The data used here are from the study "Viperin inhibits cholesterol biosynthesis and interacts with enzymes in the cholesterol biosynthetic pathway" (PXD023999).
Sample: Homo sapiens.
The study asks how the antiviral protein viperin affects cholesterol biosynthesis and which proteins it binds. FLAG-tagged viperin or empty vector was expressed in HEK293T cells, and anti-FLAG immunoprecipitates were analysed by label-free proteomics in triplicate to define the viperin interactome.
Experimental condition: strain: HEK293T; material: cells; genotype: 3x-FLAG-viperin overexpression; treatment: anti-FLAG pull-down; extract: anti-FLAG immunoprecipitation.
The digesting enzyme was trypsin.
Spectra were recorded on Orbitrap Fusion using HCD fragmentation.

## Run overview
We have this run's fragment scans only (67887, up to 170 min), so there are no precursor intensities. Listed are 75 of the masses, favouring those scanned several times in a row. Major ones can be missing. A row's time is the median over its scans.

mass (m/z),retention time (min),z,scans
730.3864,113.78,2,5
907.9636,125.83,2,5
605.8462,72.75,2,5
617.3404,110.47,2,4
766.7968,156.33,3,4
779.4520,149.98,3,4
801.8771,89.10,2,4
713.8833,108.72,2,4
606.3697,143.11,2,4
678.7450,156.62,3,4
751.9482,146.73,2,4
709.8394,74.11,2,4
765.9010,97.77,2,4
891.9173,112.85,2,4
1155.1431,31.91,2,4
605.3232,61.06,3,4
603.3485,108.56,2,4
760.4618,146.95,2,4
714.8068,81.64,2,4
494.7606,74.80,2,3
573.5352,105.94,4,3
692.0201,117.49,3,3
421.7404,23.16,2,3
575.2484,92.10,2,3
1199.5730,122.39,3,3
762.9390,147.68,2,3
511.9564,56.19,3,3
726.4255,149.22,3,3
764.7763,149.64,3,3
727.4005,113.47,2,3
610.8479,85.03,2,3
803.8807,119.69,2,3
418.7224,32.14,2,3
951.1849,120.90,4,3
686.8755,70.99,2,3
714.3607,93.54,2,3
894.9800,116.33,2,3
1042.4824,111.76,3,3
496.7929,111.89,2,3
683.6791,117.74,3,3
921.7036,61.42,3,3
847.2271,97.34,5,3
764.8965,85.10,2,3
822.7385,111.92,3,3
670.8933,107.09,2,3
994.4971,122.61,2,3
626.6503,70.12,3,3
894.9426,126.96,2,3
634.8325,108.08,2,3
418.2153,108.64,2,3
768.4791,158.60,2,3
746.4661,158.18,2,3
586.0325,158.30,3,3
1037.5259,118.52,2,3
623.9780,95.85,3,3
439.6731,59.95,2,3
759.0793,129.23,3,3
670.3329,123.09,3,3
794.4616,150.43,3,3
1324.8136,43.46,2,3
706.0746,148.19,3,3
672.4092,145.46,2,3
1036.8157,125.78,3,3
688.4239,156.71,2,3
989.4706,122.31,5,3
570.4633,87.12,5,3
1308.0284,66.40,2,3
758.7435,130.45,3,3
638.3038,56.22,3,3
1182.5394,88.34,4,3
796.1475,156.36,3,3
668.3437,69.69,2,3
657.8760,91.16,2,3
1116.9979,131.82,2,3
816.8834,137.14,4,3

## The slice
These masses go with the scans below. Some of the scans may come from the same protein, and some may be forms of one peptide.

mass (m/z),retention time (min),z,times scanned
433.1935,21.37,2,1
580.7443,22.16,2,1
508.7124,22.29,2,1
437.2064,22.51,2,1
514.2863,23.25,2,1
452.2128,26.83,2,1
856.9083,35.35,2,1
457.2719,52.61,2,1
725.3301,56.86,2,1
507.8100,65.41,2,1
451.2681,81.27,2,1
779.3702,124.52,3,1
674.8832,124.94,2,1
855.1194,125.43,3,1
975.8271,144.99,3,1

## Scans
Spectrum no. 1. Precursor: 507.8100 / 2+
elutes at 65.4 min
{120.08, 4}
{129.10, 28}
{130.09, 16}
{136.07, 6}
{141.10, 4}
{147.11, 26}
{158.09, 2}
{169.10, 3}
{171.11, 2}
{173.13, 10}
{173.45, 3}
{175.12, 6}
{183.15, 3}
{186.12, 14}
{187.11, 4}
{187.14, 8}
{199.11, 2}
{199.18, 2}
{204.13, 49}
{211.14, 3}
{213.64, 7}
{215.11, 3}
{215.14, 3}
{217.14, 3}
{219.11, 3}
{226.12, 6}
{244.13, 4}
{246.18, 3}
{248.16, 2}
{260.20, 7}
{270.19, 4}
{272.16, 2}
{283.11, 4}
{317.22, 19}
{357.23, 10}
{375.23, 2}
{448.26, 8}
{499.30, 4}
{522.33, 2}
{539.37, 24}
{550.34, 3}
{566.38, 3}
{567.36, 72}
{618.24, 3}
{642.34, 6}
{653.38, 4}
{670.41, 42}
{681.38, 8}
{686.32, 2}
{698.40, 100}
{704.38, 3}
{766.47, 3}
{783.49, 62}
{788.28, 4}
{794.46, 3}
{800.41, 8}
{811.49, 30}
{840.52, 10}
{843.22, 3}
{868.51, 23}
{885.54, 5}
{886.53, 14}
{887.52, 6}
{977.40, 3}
Ranked matches:
1. RLSPIMLGK (0.99)
Assigned peaks:
147.11: y(1)
204.13: y(2)
317.22: y(3)
448.26: y(4)
357.23: b(3)
567.36: b(5)
698.40: b(6)
811.49: b(7)
868.51: b(8)
129.10: y(1)-H2O
130.09: y(1)-NH3
186.12: y(2)-H2O
187.11: y(2)-NH3
550.34: b(5)-NH3
681.38: b(6)-NH3
794.46: b(7)-NH3
539.37: a(5)
670.41: a(6)
783.49: a(7)
840.52: a(8)
499.30: prec-NH3 2+
171.11: internal LG

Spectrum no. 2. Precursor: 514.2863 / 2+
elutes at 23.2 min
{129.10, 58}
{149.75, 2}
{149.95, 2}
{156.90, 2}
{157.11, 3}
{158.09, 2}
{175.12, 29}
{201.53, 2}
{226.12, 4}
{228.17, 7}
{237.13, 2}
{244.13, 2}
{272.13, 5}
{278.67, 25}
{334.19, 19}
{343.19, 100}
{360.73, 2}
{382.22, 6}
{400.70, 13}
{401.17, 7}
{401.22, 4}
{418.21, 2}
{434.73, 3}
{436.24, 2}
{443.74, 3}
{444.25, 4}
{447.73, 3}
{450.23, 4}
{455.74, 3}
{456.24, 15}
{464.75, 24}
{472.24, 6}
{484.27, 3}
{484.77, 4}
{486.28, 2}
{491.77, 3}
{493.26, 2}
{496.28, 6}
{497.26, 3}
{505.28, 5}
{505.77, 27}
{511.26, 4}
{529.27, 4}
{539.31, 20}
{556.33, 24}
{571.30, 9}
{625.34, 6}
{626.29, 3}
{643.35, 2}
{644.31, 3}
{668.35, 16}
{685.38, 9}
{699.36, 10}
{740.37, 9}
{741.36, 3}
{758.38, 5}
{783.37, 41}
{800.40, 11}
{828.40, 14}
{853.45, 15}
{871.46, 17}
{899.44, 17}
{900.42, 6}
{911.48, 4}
Ranked matches:
1. VKDEPQRR (0.98)
Assigned peaks:
175.12: y(1)
556.33: y(4)
278.67: y(4) 2+
685.38: y(5)
800.40: y(6)
400.70: y(6) 2+
464.75: y(7) 2+
228.17: b(2)
472.24: b(4)
853.45: b(7)
157.11: y(1)-H2O
158.09: y(1)-NH3
539.31: y(4)-NH3
668.35: y(5)-NH3
334.19: y(5)-H2O 2+
783.37: y(6)-NH3
456.24: y(7)-NH3 2+
444.25: a(4)
505.28: prec-H2O 2+
505.77: prec-NH3 2+
226.12: internal PQ
244.13: internal KD
382.22: internal PQR
511.26: internal EPQR

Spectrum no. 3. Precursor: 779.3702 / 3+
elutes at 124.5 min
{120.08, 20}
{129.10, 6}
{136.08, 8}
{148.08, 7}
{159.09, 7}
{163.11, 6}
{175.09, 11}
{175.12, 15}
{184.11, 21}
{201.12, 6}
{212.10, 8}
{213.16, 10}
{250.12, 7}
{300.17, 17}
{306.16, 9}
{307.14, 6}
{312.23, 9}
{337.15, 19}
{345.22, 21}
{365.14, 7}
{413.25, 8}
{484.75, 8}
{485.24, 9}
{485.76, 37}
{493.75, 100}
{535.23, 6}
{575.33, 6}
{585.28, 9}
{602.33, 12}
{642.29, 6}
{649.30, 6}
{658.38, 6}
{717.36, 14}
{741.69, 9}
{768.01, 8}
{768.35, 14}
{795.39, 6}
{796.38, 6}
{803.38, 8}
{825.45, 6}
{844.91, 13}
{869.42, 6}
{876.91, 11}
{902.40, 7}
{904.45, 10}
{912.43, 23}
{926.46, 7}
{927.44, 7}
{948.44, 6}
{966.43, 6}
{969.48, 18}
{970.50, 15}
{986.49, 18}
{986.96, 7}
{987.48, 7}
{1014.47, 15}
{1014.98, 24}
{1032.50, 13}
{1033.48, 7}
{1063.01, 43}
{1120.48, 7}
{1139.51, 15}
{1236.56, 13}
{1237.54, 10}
Ranked matches:
1. NPPGFAFVEFEDP(ox)RDAADAVR (0.70)
2. other (0.30)
Assigned peaks:
175.12: y(1)
345.22: y(3)
602.33: y(6)
717.36: y(7)
986.49: y(9)
493.75: y(9) 2+
803.38: y(14) 2+
876.91: y(15) 2+
912.43: y(16) 2+
1014.47: y(18) 2+
1063.01: y(19) 2+
212.10: b(2)
969.48: y(9)-NH3
484.75: y(9)-H2O 2+
485.24: y(9)-NH3 2+
184.11: a(2)
120.08: Imm-F
1014.98: y(18) 2+ M+1

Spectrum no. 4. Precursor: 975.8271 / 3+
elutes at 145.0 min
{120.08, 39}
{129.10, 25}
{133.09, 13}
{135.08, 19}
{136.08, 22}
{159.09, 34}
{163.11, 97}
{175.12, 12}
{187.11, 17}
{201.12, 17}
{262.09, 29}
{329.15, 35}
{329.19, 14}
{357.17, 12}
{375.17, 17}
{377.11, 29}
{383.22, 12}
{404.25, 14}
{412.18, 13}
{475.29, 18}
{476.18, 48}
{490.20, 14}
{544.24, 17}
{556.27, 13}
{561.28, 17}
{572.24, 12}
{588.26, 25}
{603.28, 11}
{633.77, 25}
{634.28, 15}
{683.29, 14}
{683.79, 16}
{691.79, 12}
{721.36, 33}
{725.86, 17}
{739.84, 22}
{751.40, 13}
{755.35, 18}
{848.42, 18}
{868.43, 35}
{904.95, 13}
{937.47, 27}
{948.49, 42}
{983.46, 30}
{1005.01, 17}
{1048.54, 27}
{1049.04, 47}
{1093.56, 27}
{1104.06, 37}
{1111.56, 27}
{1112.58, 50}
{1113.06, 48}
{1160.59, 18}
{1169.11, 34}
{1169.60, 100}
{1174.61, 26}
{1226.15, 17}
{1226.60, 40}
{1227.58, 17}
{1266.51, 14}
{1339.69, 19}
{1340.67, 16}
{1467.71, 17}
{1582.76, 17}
Ranked matches:
1. VDNM(ox)IIQSISLLDQLDKDINTFSMR (0.99)
Assigned peaks:
175.12: y(1)
755.35: y(6)
868.43: y(7)
983.46: y(8)
1111.56: y(9)
556.27: y(9) 2+
1226.60: y(10)
1339.69: y(11)
1467.71: y(12)
1582.76: y(13)
848.42: y(14) 2+
904.95: y(15) 2+
948.49: y(16) 2+
1005.01: y(17) 2+
1048.54: y(18) 2+
1112.58: y(19) 2+
1169.11: y(20) 2+
329.15: b(3)
476.18: b(4)
1093.56: y(9)-H2O
725.86: y(12)-NH3 2+
1104.06: y(19)-NH3 2+
1160.59: y(20)-NH3 2+
412.18: b(4)-CH4SO
572.24: b(5)-NH3
187.11: a(2)
201.12: internal SI
262.09: internal NM(ox)
357.17: internal LDQ
375.17: internal NM(ox)I
377.11: internal DNM(ox)
120.08: Imm-F
1049.04: y(18) 2+ M+1

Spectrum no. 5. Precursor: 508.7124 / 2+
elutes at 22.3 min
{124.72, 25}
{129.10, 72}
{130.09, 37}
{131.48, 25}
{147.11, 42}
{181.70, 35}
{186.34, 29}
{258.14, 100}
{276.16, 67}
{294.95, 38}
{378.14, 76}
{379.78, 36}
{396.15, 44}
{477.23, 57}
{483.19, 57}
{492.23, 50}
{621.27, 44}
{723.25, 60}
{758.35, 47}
Ranked matches:
1. EEHETDEK (0.99)
Assigned peaks:
147.11: y(1)
276.16: y(2)
492.23: y(4)
621.27: y(5)
396.15: b(3)
129.10: y(1)-H2O
130.09: y(1)-NH3
258.14: y(2)-H2O
378.14: b(3)-H2O
723.25: b(6)-H2O
483.19: internal HETD

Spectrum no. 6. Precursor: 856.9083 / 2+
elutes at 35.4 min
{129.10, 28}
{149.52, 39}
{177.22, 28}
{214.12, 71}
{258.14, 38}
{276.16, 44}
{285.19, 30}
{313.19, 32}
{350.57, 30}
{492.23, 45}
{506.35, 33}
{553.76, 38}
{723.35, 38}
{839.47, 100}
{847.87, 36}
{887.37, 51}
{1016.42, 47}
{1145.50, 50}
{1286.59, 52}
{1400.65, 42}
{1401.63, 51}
Ranked matches:
1. GGVVNAAKEEHETDEK (0.90)
Assigned peaks:
276.16: y(2)
492.23: y(4)
887.37: y(7)
1016.42: y(8)
1286.59: y(11)
1400.65: y(12)
214.12: b(3)
313.19: b(4)
129.10: y(1)-H2O
258.14: y(2)-H2O
285.19: a(4)

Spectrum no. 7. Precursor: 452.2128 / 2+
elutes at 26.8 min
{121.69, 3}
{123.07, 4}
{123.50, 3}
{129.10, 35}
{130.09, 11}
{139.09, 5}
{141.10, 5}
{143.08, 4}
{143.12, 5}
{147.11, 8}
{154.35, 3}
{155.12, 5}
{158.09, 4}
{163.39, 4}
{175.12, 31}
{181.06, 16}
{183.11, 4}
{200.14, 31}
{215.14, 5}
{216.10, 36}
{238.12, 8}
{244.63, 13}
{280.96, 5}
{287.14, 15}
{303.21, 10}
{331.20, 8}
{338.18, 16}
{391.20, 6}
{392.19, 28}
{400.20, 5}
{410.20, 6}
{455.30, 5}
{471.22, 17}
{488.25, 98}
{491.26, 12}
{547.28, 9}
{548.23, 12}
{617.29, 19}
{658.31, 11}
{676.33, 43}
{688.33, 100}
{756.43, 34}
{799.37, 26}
Ranked matches:
1. SQAEPSER (0.99)
Assigned peaks:
175.12: y(1)
488.25: y(4)
244.63: y(4) 2+
617.29: y(5)
688.33: y(6)
216.10: b(2)
287.14: b(3)
158.09: y(1)-NH3
471.22: y(4)-NH3

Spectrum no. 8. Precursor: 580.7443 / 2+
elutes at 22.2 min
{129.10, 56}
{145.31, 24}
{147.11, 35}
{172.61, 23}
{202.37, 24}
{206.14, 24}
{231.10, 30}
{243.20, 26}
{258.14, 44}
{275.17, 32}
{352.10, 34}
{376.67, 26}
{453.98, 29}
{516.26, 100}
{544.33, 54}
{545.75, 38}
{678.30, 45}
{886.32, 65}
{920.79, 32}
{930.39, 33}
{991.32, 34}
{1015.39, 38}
Ranked matches:
1. TEDHSNSDQK (0.90)
Assigned peaks:
147.11: y(1)
275.17: y(2)
678.30: y(6)
930.39: y(8)
231.10: b(2)
886.32: b(8)
129.10: y(1)-H2O
258.14: y(2)-NH3

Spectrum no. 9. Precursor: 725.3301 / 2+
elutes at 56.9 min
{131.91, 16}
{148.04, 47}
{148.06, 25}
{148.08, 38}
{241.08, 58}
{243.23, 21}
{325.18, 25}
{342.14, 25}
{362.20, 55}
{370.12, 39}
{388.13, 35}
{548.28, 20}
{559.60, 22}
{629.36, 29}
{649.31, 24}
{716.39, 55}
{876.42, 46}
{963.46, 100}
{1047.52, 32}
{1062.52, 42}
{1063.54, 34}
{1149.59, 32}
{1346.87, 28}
Ranked matches:
1. EEEVSC(cam)SGPLSQK (0.99)
Assigned peaks:
362.20: y(3)
629.36: y(6)
716.39: y(7)
876.42: y(8)
963.46: y(9)
1062.52: y(10)
388.13: b(3)
241.08: b(2)-H2O
370.12: b(3)-H2O

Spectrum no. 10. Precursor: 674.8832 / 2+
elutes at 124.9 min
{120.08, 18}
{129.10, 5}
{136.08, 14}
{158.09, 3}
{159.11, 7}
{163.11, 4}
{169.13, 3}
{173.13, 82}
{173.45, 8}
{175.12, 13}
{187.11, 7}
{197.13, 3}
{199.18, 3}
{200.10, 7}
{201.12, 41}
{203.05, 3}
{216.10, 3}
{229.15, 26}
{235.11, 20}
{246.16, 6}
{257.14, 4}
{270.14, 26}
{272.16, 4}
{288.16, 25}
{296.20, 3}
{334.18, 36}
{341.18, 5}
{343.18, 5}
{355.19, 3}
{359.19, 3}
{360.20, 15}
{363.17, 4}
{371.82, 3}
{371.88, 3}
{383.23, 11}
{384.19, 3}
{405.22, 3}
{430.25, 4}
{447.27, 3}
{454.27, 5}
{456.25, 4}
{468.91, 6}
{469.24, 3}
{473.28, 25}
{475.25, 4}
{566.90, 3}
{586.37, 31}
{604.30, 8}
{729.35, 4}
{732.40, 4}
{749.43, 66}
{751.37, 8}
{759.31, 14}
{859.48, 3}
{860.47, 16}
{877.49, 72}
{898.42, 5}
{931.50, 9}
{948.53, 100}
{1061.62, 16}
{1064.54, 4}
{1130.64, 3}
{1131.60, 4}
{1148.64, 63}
Ranked matches:
1. SISLAQYLINAR (0.99)
Assigned peaks:
175.12: y(1)
246.16: y(2)
360.20: y(3)
473.28: y(4)
586.37: y(5)
749.43: y(6)
877.49: y(7)
948.53: y(8)
1148.64: y(10)
201.12: b(2)
288.16: b(3)
158.09: y(1)-NH3
343.18: y(3)-NH3
456.25: y(4)-NH3
860.47: y(7)-NH3
931.50: y(8)-NH3
1130.64: y(10)-H2O
270.14: b(3)-H2O
383.23: b(4)-H2O
454.27: b(5)-H2O
173.13: a(2)
200.10: internal AQ
272.16: internal SLA
363.17: internal AQY
405.22: internal QYL
136.08: Imm-Y

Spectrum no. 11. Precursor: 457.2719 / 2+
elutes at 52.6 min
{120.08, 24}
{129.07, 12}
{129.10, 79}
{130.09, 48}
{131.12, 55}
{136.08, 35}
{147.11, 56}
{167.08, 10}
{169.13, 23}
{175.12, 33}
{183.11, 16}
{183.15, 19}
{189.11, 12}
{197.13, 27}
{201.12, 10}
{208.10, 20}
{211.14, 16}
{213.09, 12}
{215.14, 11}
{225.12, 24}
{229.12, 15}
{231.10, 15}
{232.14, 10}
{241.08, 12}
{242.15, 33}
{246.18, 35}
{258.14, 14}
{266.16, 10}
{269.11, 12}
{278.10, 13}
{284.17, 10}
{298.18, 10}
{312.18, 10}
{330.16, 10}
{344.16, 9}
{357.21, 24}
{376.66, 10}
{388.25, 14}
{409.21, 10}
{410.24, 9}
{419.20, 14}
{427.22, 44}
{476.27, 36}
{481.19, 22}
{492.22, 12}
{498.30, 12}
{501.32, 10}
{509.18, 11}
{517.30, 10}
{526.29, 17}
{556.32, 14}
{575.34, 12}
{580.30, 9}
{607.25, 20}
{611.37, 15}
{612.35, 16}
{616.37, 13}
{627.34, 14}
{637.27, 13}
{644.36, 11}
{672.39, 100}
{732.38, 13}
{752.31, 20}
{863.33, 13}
Ranked matches:
1. LQPVTEVK (0.99)
Assigned peaks:
147.11: y(1)
246.18: y(2)
476.27: y(4)
575.34: y(5)
672.39: y(6)
242.15: b(2)
129.10: y(1)-H2O
130.09: y(1)-NH3
357.21: y(3)-H2O
225.12: b(2)-NH3
298.18: internal PVT
330.16: internal VTE
427.22: internal PVTE
526.29: internal PVTEV

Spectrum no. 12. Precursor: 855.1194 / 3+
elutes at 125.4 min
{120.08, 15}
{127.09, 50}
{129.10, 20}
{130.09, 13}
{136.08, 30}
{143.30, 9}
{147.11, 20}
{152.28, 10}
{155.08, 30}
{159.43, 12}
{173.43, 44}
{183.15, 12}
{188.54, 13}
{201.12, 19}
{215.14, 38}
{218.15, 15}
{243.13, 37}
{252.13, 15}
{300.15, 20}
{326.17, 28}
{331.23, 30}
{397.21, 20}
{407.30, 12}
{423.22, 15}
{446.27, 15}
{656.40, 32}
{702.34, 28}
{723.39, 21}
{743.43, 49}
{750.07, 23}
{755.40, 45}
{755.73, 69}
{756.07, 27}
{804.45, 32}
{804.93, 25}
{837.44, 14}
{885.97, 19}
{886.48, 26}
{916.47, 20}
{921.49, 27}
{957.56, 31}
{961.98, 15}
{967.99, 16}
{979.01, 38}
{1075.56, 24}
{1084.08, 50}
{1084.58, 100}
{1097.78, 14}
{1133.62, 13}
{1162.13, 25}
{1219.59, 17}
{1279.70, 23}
Ranked matches:
1. LEGPPLDAYSIQGQHTISPLDLAK (0.99)
Assigned peaks:
147.11: y(1)
218.15: y(2)
331.23: y(3)
446.27: y(4)
656.40: y(6)
743.43: y(7)
957.56: y(9)
1279.70: y(12)
804.45: y(15) 2+
885.97: y(16) 2+
921.49: y(17) 2+
979.01: y(18) 2+
1084.08: y(20) 2+
755.40: y(21) 3+
243.13: b(2)
300.15: b(3)
397.21: b(4)
129.10: y(1)-H2O
130.09: y(1)-NH3
201.12: y(2)-NH3
1075.56: y(20)-NH3 2+
215.14: a(2)
127.09: internal GP-CO
155.08: internal GP
252.13: internal GPP
326.17: internal PLD
136.08: Imm-Y
755.73: y(21) 3+ M+1
886.48: y(16) 2+ M+1
1084.58: y(20) 2+ M+1

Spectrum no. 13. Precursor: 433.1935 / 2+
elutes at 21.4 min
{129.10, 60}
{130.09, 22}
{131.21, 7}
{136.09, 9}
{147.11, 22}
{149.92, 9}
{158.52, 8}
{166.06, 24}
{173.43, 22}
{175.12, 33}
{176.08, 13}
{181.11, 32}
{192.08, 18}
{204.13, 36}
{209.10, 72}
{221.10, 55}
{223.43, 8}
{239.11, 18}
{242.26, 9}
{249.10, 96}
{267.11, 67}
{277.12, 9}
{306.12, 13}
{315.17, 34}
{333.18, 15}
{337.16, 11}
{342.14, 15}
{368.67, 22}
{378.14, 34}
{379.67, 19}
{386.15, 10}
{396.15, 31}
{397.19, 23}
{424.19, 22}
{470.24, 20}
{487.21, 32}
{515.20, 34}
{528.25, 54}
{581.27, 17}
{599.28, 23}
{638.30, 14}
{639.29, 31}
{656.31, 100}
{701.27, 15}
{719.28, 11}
Ranked matches:
1. EHEHEGK (0.99)
Assigned peaks:
147.11: y(1)
204.13: y(2)
333.18: y(3)
470.24: y(4)
599.28: y(5)
368.67: y(6) 2+
267.11: b(2)
396.15: b(3)
719.28: b(6)
129.10: y(1)-H2O
130.09: y(1)-NH3
315.17: y(3)-H2O
581.27: y(5)-H2O
249.10: b(2)-H2O
378.14: b(3)-H2O
515.20: b(4)-H2O
701.27: b(6)-H2O
239.11: a(2)
424.19: prec-H2O 2+

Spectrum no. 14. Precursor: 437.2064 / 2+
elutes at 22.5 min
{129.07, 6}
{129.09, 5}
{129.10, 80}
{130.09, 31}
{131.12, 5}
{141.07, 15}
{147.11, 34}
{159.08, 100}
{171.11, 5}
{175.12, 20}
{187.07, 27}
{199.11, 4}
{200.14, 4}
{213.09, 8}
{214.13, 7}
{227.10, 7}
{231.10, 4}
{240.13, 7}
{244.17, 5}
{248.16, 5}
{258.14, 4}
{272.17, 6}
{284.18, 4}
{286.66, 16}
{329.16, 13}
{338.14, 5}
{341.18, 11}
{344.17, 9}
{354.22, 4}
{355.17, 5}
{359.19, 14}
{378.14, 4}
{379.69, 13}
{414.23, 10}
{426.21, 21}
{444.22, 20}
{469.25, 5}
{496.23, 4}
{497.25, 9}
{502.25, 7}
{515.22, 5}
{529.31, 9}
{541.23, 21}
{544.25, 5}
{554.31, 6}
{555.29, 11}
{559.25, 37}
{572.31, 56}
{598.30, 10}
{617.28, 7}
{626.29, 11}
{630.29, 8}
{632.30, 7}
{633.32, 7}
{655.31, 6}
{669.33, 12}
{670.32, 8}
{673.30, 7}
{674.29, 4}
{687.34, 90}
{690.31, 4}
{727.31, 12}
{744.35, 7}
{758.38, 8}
Ranked matches:
1. DADGRPDK (0.98)
Assigned peaks:
147.11: y(1)
359.19: y(3)
572.31: y(5)
286.66: y(5) 2+
687.34: y(6)
344.17: y(6) 2+
758.38: y(7)
379.69: y(7) 2+
187.07: b(2)
515.22: b(5)
129.10: y(1)-H2O
130.09: y(1)-NH3
341.18: y(3)-H2O
554.31: y(5)-H2O
555.29: y(5)-NH3
669.33: y(6)-H2O
670.32: y(6)-NH3
159.08: a(2)
213.09: internal PD
214.13: internal GR
329.16: internal DGR
426.21: internal DGRP

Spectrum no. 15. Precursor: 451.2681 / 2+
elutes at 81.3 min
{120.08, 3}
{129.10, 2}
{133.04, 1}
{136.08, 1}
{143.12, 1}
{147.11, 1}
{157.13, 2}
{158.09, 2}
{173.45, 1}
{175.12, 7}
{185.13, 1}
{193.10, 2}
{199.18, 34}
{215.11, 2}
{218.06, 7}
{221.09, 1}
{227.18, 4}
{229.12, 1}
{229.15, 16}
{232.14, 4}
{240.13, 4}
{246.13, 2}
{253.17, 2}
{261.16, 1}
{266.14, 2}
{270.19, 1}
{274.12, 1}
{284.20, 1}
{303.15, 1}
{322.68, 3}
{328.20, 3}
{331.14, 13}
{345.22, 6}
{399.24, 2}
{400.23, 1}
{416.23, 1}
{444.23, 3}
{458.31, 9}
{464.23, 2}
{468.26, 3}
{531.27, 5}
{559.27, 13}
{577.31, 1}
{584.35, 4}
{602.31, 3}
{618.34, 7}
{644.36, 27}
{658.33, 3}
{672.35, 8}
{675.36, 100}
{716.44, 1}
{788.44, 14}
Ranked matches:
1. LIGC(cam)IIGR (0.99)
Assigned peaks:
175.12: y(1)
232.14: y(2)
345.22: y(3)
458.31: y(4)
618.34: y(5)
675.36: y(6)
788.44: y(7)
227.18: b(2)
284.20: b(3)
444.23: b(4)
158.09: y(1)-NH3
215.11: y(2)-NH3
328.20: y(3)-NH3
658.33: y(6)-NH3
199.18: a(2)
416.23: a(4)
218.06: internal GC(cam)
246.13: internal C(cam)I-CO
274.12: internal C(cam)I
331.14: internal IGC(cam)
133.04: Imm-C(cam)

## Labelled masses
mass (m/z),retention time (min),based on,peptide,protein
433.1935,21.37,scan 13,EHEHEGK,SNW1
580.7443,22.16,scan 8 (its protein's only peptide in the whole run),TEDHSNSDQK,LIPE (rests on one peptide)
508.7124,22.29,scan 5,EEHETDEK,U2SURP
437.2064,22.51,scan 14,DADGRPDK,USP15
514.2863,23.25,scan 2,VKDEPQRR,HMGN2 (or a close relative)
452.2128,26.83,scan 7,SQAEPSER,SART1
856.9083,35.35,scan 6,GGVVNAAKEEHETDEK,U2SURP
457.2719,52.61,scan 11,LQPVTEVK,RALGAPA1
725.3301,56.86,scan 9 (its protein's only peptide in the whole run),EEEVSC(cam)SGPLSQK,ANAPC5 (rests on one peptide)
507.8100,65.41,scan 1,RLSPIMLGK,DESI1
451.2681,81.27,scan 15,LIGC(cam)IIGR,PCBP1 (or a close relative)
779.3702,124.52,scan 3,NPPGFAFVEFEDP(ox)RDAADAVR (uncertain),"SRSF3, if the peptide is right"
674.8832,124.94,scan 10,SISLAQYLINAR,PCBP1
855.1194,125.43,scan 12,LEGPPLDAYSIQGQHTISPLDLAK,PCBP1
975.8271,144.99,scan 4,VDNM(ox)IIQSISLLDQLDKDINTFSMR,NOP56

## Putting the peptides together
- Scans 5 and 6: 2 peptides of U2 snRNP-associated SURP motif-containing protein (U2SURP, O15042). These scans cover residues 138-153 of its 1029 residues.
- Scans 10, 12 and 15: 3 peptides of Poly(rC)-binding protein 1 (PCBP1, Q15365). These scans cover residues 214-237, 290-297 and 335-346 of its 356 residues. 1 of the peptides could also come from a close relative.